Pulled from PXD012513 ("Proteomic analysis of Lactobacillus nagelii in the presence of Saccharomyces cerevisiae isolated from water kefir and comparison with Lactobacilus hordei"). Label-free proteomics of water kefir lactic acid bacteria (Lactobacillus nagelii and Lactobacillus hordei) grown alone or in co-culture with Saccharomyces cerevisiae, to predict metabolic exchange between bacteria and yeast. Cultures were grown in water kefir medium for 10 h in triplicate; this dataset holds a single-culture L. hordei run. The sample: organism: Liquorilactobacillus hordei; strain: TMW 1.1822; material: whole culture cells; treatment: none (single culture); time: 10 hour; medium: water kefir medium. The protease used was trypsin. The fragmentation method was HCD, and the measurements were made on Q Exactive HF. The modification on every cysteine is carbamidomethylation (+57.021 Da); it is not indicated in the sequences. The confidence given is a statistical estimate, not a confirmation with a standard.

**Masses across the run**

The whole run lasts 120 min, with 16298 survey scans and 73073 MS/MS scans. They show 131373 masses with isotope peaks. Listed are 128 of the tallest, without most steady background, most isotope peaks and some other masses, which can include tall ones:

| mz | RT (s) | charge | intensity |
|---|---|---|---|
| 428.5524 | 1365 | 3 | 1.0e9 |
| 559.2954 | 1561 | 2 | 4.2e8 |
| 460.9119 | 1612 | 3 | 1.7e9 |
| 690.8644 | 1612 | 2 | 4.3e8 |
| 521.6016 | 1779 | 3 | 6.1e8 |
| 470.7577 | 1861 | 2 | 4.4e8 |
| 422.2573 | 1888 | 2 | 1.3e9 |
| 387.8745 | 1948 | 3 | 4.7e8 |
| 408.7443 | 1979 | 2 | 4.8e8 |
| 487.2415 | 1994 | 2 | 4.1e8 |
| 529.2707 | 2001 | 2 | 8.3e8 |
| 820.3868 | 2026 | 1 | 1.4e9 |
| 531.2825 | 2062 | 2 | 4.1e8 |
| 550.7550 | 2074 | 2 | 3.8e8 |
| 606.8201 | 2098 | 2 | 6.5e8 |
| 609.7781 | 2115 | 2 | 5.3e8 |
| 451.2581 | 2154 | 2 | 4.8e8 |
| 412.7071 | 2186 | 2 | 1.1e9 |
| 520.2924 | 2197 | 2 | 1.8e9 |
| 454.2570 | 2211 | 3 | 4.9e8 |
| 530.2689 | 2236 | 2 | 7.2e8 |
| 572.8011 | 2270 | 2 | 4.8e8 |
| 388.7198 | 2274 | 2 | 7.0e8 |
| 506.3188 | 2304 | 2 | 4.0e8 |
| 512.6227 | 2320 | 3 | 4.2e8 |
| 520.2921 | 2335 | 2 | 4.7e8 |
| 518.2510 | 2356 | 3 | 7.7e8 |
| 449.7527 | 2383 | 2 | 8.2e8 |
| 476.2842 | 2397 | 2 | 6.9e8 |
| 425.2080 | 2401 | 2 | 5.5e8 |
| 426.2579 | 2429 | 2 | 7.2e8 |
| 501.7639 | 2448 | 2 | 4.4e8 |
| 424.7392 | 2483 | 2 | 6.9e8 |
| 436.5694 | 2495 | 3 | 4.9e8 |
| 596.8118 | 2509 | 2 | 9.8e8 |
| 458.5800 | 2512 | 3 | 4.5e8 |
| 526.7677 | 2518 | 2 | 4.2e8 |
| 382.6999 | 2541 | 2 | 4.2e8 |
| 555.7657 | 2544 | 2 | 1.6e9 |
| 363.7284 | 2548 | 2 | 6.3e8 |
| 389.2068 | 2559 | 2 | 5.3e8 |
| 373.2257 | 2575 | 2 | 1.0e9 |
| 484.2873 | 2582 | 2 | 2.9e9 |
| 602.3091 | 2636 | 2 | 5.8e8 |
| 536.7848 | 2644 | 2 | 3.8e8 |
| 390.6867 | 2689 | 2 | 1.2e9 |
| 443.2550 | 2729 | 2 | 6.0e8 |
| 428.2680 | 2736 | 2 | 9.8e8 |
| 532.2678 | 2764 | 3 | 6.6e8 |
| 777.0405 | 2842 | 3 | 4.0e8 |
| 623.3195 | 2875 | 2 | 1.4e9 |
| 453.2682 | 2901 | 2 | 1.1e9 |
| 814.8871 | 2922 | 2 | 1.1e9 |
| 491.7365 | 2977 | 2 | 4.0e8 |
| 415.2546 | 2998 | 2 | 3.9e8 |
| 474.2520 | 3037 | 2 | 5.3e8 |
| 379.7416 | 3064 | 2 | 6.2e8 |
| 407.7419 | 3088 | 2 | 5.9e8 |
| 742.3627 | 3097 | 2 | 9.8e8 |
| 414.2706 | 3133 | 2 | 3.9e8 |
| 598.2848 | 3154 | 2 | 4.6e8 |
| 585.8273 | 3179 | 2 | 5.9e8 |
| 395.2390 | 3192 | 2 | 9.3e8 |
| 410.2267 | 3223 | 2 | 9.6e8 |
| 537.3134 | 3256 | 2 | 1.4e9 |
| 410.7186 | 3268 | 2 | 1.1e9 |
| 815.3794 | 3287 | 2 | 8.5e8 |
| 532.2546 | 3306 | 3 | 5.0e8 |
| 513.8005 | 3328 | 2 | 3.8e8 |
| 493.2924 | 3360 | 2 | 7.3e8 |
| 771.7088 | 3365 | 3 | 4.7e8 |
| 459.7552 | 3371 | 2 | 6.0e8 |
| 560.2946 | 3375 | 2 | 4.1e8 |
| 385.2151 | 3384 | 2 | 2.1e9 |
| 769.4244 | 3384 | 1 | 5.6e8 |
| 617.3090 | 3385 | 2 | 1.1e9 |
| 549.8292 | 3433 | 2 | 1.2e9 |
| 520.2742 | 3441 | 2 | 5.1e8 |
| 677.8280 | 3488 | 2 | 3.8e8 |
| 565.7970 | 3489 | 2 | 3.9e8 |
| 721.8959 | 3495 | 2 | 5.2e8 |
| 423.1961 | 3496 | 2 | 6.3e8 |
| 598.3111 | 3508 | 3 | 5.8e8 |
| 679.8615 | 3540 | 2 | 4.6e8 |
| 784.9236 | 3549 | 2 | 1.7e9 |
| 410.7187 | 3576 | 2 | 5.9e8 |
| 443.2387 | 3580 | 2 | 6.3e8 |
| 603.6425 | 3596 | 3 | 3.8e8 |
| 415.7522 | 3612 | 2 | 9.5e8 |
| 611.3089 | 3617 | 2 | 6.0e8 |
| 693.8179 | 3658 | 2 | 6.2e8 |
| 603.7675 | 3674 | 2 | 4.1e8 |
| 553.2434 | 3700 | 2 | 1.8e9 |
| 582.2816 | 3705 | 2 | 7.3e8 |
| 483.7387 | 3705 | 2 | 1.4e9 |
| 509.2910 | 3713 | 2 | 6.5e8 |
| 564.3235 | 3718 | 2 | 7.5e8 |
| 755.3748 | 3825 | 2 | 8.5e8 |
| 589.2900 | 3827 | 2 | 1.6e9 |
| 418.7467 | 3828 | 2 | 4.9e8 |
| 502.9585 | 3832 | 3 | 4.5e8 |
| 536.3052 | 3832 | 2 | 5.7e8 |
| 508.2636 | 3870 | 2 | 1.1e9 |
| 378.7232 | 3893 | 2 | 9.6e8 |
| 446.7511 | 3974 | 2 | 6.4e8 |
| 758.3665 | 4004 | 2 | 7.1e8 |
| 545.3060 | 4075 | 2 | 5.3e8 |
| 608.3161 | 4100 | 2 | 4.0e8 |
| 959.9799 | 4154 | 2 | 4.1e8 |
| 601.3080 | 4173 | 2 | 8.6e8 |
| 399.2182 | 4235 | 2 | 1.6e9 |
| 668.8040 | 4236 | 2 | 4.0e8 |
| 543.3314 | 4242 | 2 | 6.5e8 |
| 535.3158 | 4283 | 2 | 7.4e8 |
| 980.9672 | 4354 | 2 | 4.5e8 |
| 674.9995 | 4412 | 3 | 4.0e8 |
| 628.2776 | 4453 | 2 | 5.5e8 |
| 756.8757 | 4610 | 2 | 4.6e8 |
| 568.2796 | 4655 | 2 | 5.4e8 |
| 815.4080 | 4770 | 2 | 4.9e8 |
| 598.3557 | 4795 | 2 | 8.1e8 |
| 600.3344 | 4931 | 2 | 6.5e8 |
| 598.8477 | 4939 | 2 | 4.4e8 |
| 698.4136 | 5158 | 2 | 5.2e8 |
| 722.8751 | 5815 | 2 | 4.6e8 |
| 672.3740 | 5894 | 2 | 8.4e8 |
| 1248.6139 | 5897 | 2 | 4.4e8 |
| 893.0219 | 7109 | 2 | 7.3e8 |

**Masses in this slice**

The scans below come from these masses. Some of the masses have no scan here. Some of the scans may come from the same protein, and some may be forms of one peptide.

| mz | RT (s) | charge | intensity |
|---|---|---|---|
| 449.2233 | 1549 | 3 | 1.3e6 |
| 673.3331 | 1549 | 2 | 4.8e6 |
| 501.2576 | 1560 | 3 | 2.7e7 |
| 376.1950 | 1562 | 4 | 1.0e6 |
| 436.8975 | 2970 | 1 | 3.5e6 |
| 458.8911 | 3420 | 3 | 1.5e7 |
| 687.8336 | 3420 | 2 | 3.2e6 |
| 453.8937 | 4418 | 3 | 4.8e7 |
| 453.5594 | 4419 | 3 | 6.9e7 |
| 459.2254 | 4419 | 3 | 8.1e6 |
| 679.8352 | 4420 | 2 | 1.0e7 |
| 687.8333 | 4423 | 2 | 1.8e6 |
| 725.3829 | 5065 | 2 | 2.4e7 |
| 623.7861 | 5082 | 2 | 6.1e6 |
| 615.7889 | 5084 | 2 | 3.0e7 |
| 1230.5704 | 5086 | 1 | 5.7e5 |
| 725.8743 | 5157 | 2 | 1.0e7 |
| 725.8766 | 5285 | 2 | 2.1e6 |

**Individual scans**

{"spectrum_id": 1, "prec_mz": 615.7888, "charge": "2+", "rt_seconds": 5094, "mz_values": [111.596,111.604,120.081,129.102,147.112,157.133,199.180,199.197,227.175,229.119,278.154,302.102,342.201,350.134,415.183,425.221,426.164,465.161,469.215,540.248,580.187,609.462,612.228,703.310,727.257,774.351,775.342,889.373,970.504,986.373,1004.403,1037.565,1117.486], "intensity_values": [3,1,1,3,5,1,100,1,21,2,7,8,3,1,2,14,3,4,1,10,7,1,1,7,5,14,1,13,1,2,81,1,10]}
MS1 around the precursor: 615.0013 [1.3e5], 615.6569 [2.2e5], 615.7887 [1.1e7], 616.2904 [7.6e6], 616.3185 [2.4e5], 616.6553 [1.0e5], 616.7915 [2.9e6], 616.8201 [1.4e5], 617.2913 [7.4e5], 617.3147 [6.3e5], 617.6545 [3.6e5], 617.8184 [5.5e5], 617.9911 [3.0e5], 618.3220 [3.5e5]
Peak identities: 147.112 (y1 +K); 278.154 (y2 +M); 425.221 (y3 +F); 540.248 (y4 +D); 703.310 (y5 +Y); 774.351 (y6 +A); 889.373 (y7 +D); 1004.403 (y8 +D); 1117.486 (y9 +I); 227.175 (b2 +LI); 342.201 (b3 +D); 129.102 (y1-H2O); 199.180 (a2); 229.119 (internal ID); 350.134 (internal DAY); 415.183 (internal IDDA); 426.164 (internal YDF); 465.161 (internal DDAY); 120.081 (imm F)
Candidate peptides:
- LIDDAYDFMK (0.99)

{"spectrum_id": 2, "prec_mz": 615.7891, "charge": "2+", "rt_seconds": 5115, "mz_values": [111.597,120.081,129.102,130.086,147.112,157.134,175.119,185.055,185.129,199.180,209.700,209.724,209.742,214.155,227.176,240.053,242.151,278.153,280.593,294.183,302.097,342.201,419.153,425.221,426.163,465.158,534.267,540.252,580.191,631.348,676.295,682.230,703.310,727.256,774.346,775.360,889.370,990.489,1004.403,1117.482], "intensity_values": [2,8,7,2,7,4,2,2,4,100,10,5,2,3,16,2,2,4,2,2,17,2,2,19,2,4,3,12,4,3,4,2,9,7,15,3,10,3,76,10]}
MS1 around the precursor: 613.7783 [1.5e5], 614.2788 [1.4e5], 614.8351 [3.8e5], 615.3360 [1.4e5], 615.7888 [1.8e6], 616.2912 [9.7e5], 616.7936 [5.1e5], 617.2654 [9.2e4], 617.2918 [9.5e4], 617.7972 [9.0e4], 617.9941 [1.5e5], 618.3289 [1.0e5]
The same precursor as scan 1 and at about the same time. Recurring here: scan 1's y2, y3, y4, y5, y6, y7, y8 and y9.
Peak identities: 147.112 (y1 +K); 278.153 (y2 +M); 425.221 (y3 +F); 540.252 (y4 +D); 703.310 (y5 +Y); 774.346 (y6 +A); 889.370 (y7 +D); 1004.403 (y8 +D); 1117.482 (y9 +I); 227.176 (b2 +LI); 342.201 (b3 +D); 129.102 (y1-H2O); 130.086 (y1-NH3); 199.180 (a2); 302.097 (internal DDA); 426.163 (internal YDF); 465.158 (internal DDAY); 120.081 (imm F)
Candidate peptides:
- LIDDAYDFMK (0.99)

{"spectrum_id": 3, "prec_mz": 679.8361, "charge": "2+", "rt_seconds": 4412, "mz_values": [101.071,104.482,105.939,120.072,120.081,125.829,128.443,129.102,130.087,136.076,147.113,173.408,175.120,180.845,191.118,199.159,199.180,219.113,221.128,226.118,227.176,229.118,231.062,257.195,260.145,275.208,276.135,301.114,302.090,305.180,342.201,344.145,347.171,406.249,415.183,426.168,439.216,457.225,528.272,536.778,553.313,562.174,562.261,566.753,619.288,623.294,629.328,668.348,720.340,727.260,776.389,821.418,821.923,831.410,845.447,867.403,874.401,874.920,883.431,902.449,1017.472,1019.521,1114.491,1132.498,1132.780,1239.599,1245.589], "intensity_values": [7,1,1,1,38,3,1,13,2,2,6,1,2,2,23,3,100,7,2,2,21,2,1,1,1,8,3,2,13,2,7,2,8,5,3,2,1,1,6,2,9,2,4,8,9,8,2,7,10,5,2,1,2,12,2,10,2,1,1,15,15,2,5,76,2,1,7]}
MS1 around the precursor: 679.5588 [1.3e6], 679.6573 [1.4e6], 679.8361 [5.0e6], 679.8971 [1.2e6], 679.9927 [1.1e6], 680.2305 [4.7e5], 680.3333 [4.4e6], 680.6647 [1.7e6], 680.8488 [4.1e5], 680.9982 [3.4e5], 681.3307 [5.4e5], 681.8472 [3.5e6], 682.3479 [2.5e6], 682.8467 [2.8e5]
Relative to scan 2, the neutral mass is about 128.09 Da heavier. Recurring here: that scan's b2, b3 and y1. Shifted by that mass: scan 2's y2 to 406.249 (y3 here), y3 to 553.313 (y4 here), y4 to 668.348 (y5 here), y5 to 831.410 (y6 here), y6 to 902.449 (y7 here).
Peak identities: 147.113 (y1 +K); 275.208 (y2 +K); 406.249 (y3 +M); 553.313 (y4 +F); 668.348 (y5 +D); 831.410 (y6 +Y); 902.449 (y7 +A); 1017.472 (y8 +D); 1132.498 (y9 +D); 566.753 (y9^2); 1245.589 (y10 +I); 623.294 (y10^2); 227.176 (b2 +LI); 342.201 (b3 +D); 457.225 (b4 +D); 528.272 (b5 +A); 129.102 (y1-H2O); 130.087 (y1-NH3); 257.195 (y2-H2O); 1114.491 (y9-H2O); 439.216 (b4-H2O); 199.180 (a2); 229.118 (internal ID); 231.062 (internal DD); 260.145 (internal MK); 344.145 (internal IDD); 415.183 (internal IDDA); 426.168 (internal YDF); 120.081 (imm F); 136.076 (imm Y)
Candidate peptides:
- LIDDAYDFMKK (0.99)

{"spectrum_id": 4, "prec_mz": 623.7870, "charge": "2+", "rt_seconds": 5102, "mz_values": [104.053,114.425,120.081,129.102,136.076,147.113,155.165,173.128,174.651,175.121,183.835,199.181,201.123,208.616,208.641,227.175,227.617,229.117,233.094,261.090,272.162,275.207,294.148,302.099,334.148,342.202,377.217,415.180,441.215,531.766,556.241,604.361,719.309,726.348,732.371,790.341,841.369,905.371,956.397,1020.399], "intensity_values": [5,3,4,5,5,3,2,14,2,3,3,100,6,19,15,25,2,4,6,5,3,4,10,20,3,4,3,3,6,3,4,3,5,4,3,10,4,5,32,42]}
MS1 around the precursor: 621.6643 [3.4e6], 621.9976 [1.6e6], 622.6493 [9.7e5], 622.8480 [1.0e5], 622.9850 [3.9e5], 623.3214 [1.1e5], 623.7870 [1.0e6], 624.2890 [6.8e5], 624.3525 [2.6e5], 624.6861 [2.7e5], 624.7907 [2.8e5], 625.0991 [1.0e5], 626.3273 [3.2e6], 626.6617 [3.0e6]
Relative to scan 2, the neutral mass is about 16.00 Da heavier. Recurring here: that scan's b2, b3 and y1. Moved by the same mass: that scan's y2 to 294.148, y3 to 441.215, y4 to 556.241, y5 to 719.309, y6 to 790.341.
Peak identities: 147.113 (y1 +K); 294.148 (y2 +M(+15.99)); 441.215 (y3 +F); 556.241 (y4 +D); 719.309 (y5 +Y); 790.341 (y6 +A); 905.371 (y7 +D); 1020.399 (y8 +D); 227.175 (b2 +LI); 342.202 (b3 +D); 129.102 (y1-H2O); 377.217 (y3-CH4SO); 726.348 (y6-CH4SO); 841.369 (y7-CH4SO); 956.397 (y8-CH4SO); 199.181 (a2); 201.123 (internal ID-CO); 229.117 (internal ID); 302.099 (internal DDA); 415.180 (internal IDDA); 104.053 (imm M); 120.081 (imm F); 136.076 (imm Y)
Candidate peptides:
- LIDDAYDFM(+15.99)K (0.99)

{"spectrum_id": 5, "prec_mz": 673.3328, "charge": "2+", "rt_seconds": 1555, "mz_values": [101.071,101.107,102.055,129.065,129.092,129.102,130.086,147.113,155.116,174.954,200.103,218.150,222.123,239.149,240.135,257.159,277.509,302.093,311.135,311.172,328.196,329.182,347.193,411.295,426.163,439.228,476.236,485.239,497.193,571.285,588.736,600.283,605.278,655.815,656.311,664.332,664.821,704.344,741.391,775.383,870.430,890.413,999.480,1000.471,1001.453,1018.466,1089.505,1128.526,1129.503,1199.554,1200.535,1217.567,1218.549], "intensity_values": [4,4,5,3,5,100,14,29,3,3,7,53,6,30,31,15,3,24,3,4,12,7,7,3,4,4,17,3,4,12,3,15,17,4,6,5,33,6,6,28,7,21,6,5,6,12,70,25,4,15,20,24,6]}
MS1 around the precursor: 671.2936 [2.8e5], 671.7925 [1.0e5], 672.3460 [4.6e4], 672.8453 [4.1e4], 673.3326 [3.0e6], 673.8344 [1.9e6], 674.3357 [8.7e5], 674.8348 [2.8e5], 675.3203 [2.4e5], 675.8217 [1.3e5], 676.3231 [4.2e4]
Peak identities: 147.113 (y1 +K); 218.150 (y2 +A); 347.193 (y3 +E); 476.236 (y4 +E); 605.278 (y5 +E); 704.344 (y6 +V); 775.383 (y7 +A); 890.413 (y8 +D); 1018.466 (y9 +Q); 1089.505 (y10 +A); 1217.567 (y11 +Q); 257.159 (b2 +KQ); 328.196 (b3 +A); 571.285 (b5 +QD); 741.391 (b7 +AV); 870.430 (b8 +E); 999.480 (b9 +E); 1128.526 (b10 +E); 1199.554 (b11 +A); 600.283 (b11^2); 129.102 (y1-H2O); 130.086 (y1-NH3); 329.182 (y3-H2O); 1000.471 (y9-H2O); 1001.453 (y9-NH3); 1200.535 (y11-NH3); 239.149 (b2-H2O); 240.135 (b2-NH3); 311.172 (b3-NH3); 439.228 (b4-NH3); 101.107 (a1); 664.332 (precursor-H2O^2); 664.821 (precursor-NH3^2); 200.103 (internal QA); 101.071 (imm Q); 102.055 (imm E)
Candidate peptides:
- KQAQDAVEEEAK (0.99)

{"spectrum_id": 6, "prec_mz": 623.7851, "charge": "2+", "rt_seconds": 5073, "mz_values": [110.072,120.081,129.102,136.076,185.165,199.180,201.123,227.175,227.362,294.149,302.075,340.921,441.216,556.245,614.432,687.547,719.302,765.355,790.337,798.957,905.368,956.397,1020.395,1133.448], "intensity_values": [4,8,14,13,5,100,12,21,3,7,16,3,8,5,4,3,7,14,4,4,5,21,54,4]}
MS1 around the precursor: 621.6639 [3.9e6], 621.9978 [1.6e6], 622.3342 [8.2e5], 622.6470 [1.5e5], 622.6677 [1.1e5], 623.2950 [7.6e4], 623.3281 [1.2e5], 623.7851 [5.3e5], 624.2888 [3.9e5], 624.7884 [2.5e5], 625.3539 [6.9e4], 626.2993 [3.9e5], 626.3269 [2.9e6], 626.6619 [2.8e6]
Same precursor as scan 4 and at about the same time. The peaks in common include that scan's b2, y2, y3, y4, y5, y6, y7 and y8.
Peak identities: 294.149 (y2 +M(+15.99)K); 441.216 (y3 +F); 556.245 (y4 +D); 719.302 (y5 +Y); 790.337 (y6 +A); 905.368 (y7 +D); 1020.395 (y8 +D); 227.175 (b2 +LI); 129.102 (y1-H2O); 956.397 (y8-CH4SO); 199.180 (a2); 120.081 (imm F); 136.076 (imm Y)
Candidate peptides:
- LIDDAYDFM(+15.99)K (0.99)

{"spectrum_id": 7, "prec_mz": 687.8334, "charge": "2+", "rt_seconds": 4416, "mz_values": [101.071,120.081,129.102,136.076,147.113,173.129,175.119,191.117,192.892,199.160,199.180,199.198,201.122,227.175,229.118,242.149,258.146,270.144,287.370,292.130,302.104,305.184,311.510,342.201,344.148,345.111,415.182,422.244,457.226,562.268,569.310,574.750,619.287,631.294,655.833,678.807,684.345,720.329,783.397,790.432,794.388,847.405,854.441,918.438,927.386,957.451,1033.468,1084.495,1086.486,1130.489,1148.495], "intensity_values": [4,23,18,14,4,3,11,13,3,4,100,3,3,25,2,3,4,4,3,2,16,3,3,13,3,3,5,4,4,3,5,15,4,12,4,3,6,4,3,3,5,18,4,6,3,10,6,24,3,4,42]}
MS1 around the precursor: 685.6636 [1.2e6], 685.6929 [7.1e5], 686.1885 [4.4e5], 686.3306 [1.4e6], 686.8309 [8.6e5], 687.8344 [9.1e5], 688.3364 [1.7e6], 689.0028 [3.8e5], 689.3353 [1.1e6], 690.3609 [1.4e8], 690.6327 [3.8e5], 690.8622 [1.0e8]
Compared with scan 3, this peptide measures about 15.99 Da heavier. Shared peaks include scan 3's b2, b3, b4 and y1. Shifted by that mass: that scan's y3 to 422.244, y4 to 569.310, y5 to 684.345, y6 to 847.405, y7 to 918.438.
Peak identities: 147.113 (y1 +K); 422.244 (y3 +M(+15.99)K); 569.310 (y4 +F); 684.345 (y5 +D); 847.405 (y6 +Y); 918.438 (y7 +A); 1033.468 (y8 +D); 1148.495 (y9 +D); 574.750 (y9^2); 631.294 (y10^2 +I); 227.175 (b2 +LI); 342.201 (b3 +D); 457.226 (b4 +D); 129.102 (y1-H2O); 854.441 (y7-CH4SO); 1084.495 (y9-CH4SO); 1130.489 (y9-H2O); 199.180 (a2); 655.833 (precursor-CH4SO^2); 201.122 (internal ID-CO); 229.118 (internal ID); 344.148 (internal IDD); 415.182 (internal IDDA); 120.081 (imm F); 136.076 (imm Y)
Candidate peptides:
- LIDDAYDFM(+15.99)KK (0.99)

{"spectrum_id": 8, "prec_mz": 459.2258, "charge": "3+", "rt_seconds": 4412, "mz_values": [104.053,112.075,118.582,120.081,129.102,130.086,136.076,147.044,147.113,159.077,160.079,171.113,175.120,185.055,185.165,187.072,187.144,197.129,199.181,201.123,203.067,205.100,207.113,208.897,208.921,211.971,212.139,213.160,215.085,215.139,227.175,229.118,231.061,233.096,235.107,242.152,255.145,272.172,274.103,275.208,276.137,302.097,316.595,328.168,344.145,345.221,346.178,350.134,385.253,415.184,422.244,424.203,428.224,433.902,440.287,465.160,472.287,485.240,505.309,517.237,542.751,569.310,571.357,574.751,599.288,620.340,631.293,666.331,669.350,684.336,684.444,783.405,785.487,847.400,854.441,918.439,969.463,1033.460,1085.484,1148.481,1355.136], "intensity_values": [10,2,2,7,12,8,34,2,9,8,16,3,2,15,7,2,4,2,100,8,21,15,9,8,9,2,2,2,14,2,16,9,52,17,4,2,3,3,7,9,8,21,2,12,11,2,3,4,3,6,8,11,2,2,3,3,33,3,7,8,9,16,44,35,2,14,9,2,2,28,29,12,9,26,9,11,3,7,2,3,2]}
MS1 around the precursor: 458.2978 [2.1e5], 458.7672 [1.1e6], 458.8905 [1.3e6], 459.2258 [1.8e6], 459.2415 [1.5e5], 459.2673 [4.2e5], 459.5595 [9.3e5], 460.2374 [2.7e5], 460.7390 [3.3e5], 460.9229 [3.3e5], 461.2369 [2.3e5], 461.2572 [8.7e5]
Peak identities: 147.113 (y1 +K); 275.208 (y2 +K); 422.244 (y3 +M(+15.99)); 569.310 (y4 +F); 684.336 (y5 +D); 847.400 (y6 +Y); 424.203 (y6^2); 918.439 (y7 +A); 1033.460 (y8 +D); 517.237 (y8^2); 1148.481 (y9 +D); 574.751 (y9^2); 631.293 (y10^2 +I); 227.175 (b2 +LI); 129.102 (y1-H2O); 130.086 (y1-NH3); 505.309 (y4-CH4SO); 620.340 (y5-CH4SO); 666.331 (y5-H2O); 783.405 (y6-CH4SO); 854.441 (y7-CH4SO); 969.463 (y8-CH4SO); 485.240 (y8-CH4SO^2); 542.751 (y9-CH4SO^2); 599.288 (y10-CH4SO^2); 199.181 (a2); 159.077 (internal DA-CO); 187.072 (internal DA); 201.123 (internal ID-CO); 203.067 (internal DD-CO); 207.113 (internal AY-CO); 229.118 (internal ID); 231.061 (internal DD); 235.107 (internal AY); 276.137 (internal M(+15.99)K); 302.097 (internal DDA); 344.145 (internal IDD); 350.134 (internal DAY); 415.184 (internal IDDA); 465.160 (internal DDAY); 104.053 (imm M); 120.081 (imm F); 136.076 (imm Y)
Candidate peptides:
- LIDDAYDFM(+15.99)KK isolated at M+1 (0.99)

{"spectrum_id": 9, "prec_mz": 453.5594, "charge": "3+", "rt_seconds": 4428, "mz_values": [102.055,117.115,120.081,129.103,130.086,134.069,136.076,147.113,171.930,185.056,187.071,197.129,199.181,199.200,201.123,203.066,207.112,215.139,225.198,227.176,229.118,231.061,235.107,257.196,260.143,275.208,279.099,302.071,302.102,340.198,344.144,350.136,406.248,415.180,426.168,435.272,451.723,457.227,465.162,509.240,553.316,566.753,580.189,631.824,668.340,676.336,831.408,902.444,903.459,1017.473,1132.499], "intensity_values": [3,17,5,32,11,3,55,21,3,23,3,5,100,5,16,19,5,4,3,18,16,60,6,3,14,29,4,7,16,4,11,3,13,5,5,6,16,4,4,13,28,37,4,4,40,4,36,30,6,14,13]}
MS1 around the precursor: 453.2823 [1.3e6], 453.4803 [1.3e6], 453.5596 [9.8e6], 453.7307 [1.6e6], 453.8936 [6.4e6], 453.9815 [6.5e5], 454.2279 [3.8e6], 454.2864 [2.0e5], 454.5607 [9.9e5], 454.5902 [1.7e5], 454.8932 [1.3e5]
The same neutral mass as scan 3, in a different charge state and at about the same time. Recurring here: that scan's y3, y4, y5, y6, y7, y8, y9 and y9^2.
Peak identities: 147.113 (y1 +K); 275.208 (y2 +K); 406.248 (y3 +M); 553.316 (y4 +F); 668.340 (y5 +D); 831.408 (y6 +Y); 902.444 (y7 +A); 451.723 (y7^2); 1017.473 (y8 +D); 509.240 (y8^2); 1132.499 (y9 +D); 566.753 (y9^2); 227.176 (b2 +LI); 457.227 (b4 +DD); 129.103 (y1-H2O); 130.086 (y1-NH3); 257.196 (y2-H2O); 199.181 (a2); 187.071 (internal DA); 201.123 (internal ID-CO); 203.066 (internal DD-CO); 207.112 (internal AY-CO); 229.118 (internal ID); 231.061 (internal DD); 235.107 (internal AY); 260.143 (internal MK); 279.099 (internal YD); 344.144 (internal IDD); 350.136 (internal DAY); 415.180 (internal IDDA); 426.168 (internal YDF); 465.162 (internal DDAY); 120.081 (imm F); 136.076 (imm Y)
Candidate peptides:
- LIDDAYDFMKK (0.99)

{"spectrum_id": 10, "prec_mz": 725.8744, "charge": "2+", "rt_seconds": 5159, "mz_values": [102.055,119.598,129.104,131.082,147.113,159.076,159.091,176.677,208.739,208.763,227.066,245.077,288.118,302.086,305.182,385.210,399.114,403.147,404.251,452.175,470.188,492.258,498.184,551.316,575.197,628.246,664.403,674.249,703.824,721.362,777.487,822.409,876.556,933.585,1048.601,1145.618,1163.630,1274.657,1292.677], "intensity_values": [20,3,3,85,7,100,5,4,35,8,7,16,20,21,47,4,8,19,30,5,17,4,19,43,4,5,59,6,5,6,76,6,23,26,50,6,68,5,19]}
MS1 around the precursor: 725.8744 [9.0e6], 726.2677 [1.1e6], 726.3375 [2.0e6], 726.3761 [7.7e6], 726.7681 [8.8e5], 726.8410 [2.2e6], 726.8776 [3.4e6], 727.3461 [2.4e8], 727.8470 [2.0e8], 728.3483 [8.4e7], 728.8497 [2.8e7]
Peak identities: 147.113 (y1 +K); 305.182 (y3 +GT); 404.251 (y4 +V); 551.316 (y5 +F); 664.403 (y6 +L); 777.487 (y7 +I); 876.556 (y8 +V); 933.585 (y9 +G); 1048.601 (y10 +N(+0.98)); 1163.630 (y11 +D); 1292.677 (y12 +E); 159.076 (b2 +SA); 288.118 (b3 +E); 403.147 (b4 +D); 575.197 (b6 +N(+0.98)G); 129.104 (y1-H2O); 1145.618 (y11-H2O); 1274.657 (y12-H2O); 131.082 (a2); 227.066 (internal ED-H2O); 245.077 (internal ED); 385.210 (internal N(+0.98)GVI); 102.055 (imm E)
Candidate peptides:
- SAEDN(+0.98)GVILFVGTK (0.99)

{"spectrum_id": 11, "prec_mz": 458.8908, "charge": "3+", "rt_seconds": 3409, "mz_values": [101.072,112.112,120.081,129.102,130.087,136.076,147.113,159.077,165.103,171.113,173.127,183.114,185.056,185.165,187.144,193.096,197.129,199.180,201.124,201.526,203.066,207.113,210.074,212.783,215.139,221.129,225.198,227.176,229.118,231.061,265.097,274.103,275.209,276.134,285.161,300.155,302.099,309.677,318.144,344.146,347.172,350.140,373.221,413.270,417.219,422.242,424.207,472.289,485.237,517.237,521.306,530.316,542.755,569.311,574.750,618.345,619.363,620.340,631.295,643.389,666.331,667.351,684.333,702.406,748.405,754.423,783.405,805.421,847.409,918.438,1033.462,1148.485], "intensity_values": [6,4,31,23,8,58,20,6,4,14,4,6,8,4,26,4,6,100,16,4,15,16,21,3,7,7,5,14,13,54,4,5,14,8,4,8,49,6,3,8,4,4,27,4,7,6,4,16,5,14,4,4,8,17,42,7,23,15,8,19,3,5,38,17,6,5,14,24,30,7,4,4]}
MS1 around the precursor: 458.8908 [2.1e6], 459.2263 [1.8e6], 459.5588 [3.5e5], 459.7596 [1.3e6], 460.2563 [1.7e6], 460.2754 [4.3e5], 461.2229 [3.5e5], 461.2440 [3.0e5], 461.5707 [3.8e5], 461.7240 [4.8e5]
The same neutral mass as scan 7, in a different charge state, but 17 min earlier. Shared peaks include that scan's y4, y5, y6, y7, y8, y9, y9^2 and y10^2.
Peak identities: 147.113 (y1 +K); 275.209 (y2 +K); 422.242 (y3 +M(+15.99)); 569.311 (y4 +F); 285.161 (y4^2); 684.333 (y5 +D); 847.409 (y6 +Y); 424.207 (y6^2); 918.438 (y7 +A); 1033.462 (y8 +D); 517.237 (y8^2); 1148.485 (y9 +D); 574.750 (y9^2); 631.295 (y10^2 +I); 227.176 (b2 +LI); 129.102 (y1-H2O); 130.087 (y1-NH3); 620.340 (y5-CH4SO); 666.331 (y5-H2O); 783.405 (y6-CH4SO); 485.237 (y8-CH4SO^2); 542.755 (y9-CH4SO^2); 199.180 (a2); 201.124 (internal ID-CO); 203.066 (internal DD-CO); 229.118 (internal ID); 231.061 (internal DD); 302.099 (internal DDA); 344.146 (internal IDD); 120.081 (imm F); 136.076 (imm Y)
Candidate peptides:
- LIDDAYDFM(+15.99)KK (0.99)
Probable co-eluting peptide: LGEFVPTR, charge 2, m/z 459.76; its peaks: 171.113 (b2); 300.155 (b3); 373.221 (y3); 472.289 (y4); 748.405 (y6); 805.421 (y7)

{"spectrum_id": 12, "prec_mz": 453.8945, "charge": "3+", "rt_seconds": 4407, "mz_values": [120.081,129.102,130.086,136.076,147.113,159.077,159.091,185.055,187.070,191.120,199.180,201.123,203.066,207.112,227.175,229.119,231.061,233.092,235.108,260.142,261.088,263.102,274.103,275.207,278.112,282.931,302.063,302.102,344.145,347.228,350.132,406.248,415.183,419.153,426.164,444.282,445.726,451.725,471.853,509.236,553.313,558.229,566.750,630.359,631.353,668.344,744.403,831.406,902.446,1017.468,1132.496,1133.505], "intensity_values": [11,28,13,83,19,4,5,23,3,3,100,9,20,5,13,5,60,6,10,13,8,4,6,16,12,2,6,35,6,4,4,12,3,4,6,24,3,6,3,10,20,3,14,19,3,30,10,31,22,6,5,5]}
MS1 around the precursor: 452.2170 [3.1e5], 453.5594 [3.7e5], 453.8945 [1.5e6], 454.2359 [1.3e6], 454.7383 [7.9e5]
Peak identities: 147.113 (y1 +K); 275.207 (y2 +K); 406.248 (y3 +M); 553.313 (y4 +F); 668.344 (y5 +D); 831.406 (y6 +Y); 902.446 (y7 +A); 451.725 (y7^2); 1017.468 (y8 +D); 509.236 (y8^2); 1132.496 (y9 +D); 566.750 (y9^2); 227.175 (b2 +LI); 129.102 (y1-H2O); 130.086 (y1-NH3); 199.180 (a2); 159.077 (internal DA-CO); 187.070 (internal DA); 201.123 (internal ID-CO); 203.066 (internal DD-CO); 207.112 (internal AY-CO); 229.119 (internal ID); 231.061 (internal DD); 235.108 (internal AY); 260.142 (internal MK); 263.102 (internal DF); 344.145 (internal IDD); 350.132 (internal DAY); 415.183 (internal IDDA); 426.164 (internal YDF); 120.081 (imm F); 136.076 (imm Y); 1133.505 (y9 isotope)
Candidate peptides:
- LIDDAYDFMKK isolated at M+1 (0.99)

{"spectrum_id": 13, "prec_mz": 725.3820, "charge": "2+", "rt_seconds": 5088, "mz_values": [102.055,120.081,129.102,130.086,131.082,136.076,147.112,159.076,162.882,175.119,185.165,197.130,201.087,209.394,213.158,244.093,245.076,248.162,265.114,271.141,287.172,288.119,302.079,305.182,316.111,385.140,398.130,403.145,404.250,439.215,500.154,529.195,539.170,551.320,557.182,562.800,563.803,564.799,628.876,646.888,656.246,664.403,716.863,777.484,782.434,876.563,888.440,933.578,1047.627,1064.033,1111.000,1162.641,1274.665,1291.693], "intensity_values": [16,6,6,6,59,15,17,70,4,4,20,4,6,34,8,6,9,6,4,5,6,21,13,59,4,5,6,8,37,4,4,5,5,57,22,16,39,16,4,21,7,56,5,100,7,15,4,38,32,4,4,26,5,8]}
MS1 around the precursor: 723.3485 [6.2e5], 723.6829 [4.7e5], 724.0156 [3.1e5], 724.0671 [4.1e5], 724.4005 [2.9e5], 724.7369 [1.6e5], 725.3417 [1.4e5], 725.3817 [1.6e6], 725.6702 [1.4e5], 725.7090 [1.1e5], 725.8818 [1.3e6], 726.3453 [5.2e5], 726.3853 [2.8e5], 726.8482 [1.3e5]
Relative to scan 10, the neutral mass is about 0.98 Da lighter. The peaks in common include scan 10's y1, y3, y4, y5, y6, y7, y8 and y9. Shifted by that mass: that scan's y10 to 1047.627, y11 to 1162.641, y12 to 1291.693.
Peak identities: 147.112 (y1 +K); 248.162 (y2 +T); 305.182 (y3 +G); 404.250 (y4 +V); 551.320 (y5 +F); 664.403 (y6 +L); 777.484 (y7 +I); 876.563 (y8 +V); 933.578 (y9 +G); 1047.627 (y10 +N); 1162.641 (y11 +D); 1291.693 (y12 +E); 159.076 (b2 +SA); 288.119 (b3 +E); 403.145 (b4 +D); 129.102 (y1-H2O); 130.086 (y1-NH3); 287.172 (y3-H2O); 1274.665 (y12-NH3); 385.140 (b4-H2O); 557.182 (b6-NH3); 656.246 (b7-NH3); 131.082 (a2); 716.863 (precursor-NH3^2); 185.165 (internal VI-CO); 201.087 (internal AE); 213.158 (internal VI); 245.076 (internal ED); 271.141 (internal NGV); 102.055 (imm E); 120.081 (imm F)
Candidate peptides:
- SAEDNGVILFVGTK (0.99)

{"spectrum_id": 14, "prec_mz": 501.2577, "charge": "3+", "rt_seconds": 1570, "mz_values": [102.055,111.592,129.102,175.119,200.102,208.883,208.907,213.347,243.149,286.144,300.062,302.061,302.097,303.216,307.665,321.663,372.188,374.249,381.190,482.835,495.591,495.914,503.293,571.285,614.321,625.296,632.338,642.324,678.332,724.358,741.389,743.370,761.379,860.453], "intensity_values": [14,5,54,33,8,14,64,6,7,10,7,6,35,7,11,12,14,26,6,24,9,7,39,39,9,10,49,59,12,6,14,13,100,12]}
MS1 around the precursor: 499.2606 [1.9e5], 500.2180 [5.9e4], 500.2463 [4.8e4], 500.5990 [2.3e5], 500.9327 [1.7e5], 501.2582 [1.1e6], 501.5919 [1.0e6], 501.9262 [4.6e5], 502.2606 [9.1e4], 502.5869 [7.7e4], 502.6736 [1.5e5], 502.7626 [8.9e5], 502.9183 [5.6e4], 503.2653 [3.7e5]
Against scan 5, the neutral mass is about 156.10 Da heavier. The peaks in common include scan 5's b5 and b7. Shifted by that mass: scan 5's y1 to 303.216 (y2 here), y2 to 374.249 (y3 here), y3 to 503.293 (y4 here), y4 to 632.338 (y5 here), y5 to 761.379 (y6 here).
Peak identities: 175.119 (y1 +R); 303.216 (y2 +K); 374.249 (y3 +A); 503.293 (y4 +E); 632.338 (y5 +E); 761.379 (y6 +E); 381.190 (y6^2); 860.453 (y7 +V); 571.285 (b5); 286.144 (b5^2); 642.324 (b6 +A); 321.663 (b6^2); 741.389 (b7 +V); 243.149 (y4-H2O^2); 614.321 (y5-H2O); 307.665 (y5-H2O^2); 743.370 (y6-H2O); 372.188 (y6-H2O^2); 678.332 (y12-H2O^2); 625.296 (b6-NH3); 724.358 (b7-NH3); 495.591 (precursor-NH3^3); 200.102 (internal QA); 102.055 (imm E)
Candidate peptides:
- KQAQDAVEEEAKR (0.99)

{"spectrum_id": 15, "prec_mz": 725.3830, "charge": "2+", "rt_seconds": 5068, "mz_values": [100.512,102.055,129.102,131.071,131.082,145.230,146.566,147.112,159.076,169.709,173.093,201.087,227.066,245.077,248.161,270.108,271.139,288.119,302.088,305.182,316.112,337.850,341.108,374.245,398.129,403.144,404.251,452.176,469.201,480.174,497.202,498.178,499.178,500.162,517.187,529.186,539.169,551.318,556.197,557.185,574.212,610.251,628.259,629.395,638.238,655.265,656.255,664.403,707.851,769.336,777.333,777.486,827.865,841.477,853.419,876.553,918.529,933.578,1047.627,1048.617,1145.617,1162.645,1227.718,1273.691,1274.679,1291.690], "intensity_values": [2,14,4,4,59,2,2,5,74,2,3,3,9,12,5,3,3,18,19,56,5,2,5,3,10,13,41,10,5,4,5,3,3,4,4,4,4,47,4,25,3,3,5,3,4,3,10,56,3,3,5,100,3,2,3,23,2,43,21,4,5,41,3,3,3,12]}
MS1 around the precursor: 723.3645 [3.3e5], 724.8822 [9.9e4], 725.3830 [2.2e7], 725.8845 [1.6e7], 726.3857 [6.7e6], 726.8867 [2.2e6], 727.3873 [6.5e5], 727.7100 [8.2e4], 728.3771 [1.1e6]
Same precursor as scan 13 and at about the same time. Recurring here: scan 13's y5, y6, y7, y8, y9, y10, y11 and y12.
Peak identities: 147.112 (y1 +K); 248.161 (y2 +T); 305.182 (y3 +G); 404.251 (y4 +V); 551.318 (y5 +F); 664.403 (y6 +L); 777.486 (y7 +I); 876.553 (y8 +V); 933.578 (y9 +G); 1047.627 (y10 +N); 1162.645 (y11 +D); 1291.690 (y12 +E); 159.076 (b2 +SA); 288.119 (b3 +E); 403.144 (b4 +D); 517.187 (b5 +N); 574.212 (b6 +G); 129.102 (y1-H2O); 1145.617 (y11-NH3); 1273.691 (y12-H2O); 270.108 (b3-H2O); 499.178 (b5-H2O); 500.162 (b5-NH3); 556.197 (b6-H2O); 557.185 (b6-NH3); 655.265 (b7-H2O); 656.255 (b7-NH3); 769.336 (b8-NH3); 131.082 (a2); 173.093 (internal AE-CO); 201.087 (internal AE); 227.066 (internal ED-H2O); 245.077 (internal ED); 271.139 (internal NGV); 316.112 (internal AED); 374.245 (internal ILF); 102.055 (imm E)
Candidate peptides:
- SAEDNGVILFVGTK (0.99)

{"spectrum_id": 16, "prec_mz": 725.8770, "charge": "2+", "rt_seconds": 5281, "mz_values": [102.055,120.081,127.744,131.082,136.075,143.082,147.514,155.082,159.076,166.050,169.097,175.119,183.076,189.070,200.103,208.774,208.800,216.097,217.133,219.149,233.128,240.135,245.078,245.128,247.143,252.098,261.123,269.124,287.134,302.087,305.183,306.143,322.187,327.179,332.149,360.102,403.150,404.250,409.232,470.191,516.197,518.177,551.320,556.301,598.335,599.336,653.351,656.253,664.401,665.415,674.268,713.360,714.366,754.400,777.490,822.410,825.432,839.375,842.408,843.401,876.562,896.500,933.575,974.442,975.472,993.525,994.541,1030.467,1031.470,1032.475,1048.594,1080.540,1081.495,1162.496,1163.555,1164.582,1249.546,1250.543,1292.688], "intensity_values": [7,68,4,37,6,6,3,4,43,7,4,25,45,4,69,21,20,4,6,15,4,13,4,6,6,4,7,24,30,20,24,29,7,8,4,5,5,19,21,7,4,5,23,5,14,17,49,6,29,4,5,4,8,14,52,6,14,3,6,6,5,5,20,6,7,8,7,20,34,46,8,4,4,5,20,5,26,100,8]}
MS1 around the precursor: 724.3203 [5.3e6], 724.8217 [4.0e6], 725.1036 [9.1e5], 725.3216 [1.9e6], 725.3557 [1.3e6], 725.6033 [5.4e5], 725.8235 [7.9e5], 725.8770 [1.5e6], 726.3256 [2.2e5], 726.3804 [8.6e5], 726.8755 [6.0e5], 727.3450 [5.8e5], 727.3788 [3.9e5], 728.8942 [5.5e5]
Same precursor as scan 10, but 2 min later. Recurring here: that scan's y4, y5, y6, y7, y8, y9, y10 and y12.
Peak identities: 305.183 (y3 +GTK); 404.250 (y4 +V); 551.320 (y5 +F); 664.401 (y6 +L); 777.490 (y7 +I); 876.562 (y8 +V); 933.575 (y9 +G); 1048.594 (y10 +N(+0.98)); 1292.688 (y12 +ED); 159.076 (b2 +SA); 403.150 (b4 +ED); 518.177 (b5 +N(+0.98)); 674.268 (b7 +GV); 656.253 (b7-H2O); 1030.467 (b10-NH3); 131.082 (a2); 360.102 (internal EDN(+0.98)); 102.055 (imm E); 120.081 (imm F)
Candidate peptides:
- SAEDN(+0.98)GVILFVGTK (0.99)

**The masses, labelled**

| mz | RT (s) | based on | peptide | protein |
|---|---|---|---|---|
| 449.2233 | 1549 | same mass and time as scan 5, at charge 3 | KQAQDAVEEEAK | rpsB |
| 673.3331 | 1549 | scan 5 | KQAQDAVEEEAK | rpsB |
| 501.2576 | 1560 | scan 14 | KQAQDAVEEEAKR | rpsB |
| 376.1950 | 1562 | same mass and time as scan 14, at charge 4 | KQAQDAVEEEAKR | rpsB |
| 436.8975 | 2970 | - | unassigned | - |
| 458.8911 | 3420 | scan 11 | LIDDAYDFM(+15.99)KK | rpsB |
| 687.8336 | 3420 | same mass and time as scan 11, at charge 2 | LIDDAYDFM(+15.99)KK | rpsB |
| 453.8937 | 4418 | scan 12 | LIDDAYDFMKK isolated at M+1 | rpsB |
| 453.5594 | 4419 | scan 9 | LIDDAYDFMKK | rpsB |
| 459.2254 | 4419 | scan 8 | LIDDAYDFM(+15.99)KK isolated at M+1 | rpsB |
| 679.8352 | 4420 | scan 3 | LIDDAYDFMKK | rpsB |
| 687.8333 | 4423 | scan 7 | LIDDAYDFM(+15.99)KK | rpsB |
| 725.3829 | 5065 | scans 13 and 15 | SAEDNGVILFVGTK | rpsB |
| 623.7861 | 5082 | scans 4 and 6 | LIDDAYDFM(+15.99)K | rpsB |
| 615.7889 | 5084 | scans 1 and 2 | LIDDAYDFMK | rpsB |
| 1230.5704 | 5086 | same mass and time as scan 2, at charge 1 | LIDDAYDFMK | rpsB |
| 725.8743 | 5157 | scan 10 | SAEDN(+0.98)GVILFVGTK | rpsB |
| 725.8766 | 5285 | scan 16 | SAEDN(+0.98)GVILFVGTK | rpsB |

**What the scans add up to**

- Scans 1, 2, 3, 4, 5, 6, 7, 8, 9, 10, 11, 12, 13, 14, 15 and 16: 5 peptides of Small ribosomal subunit protein uS2 (rpsB, A0A3Q8CAP0, Liquorilactobacillus hordei). These scans cover residues 49-86 of its 264 residues.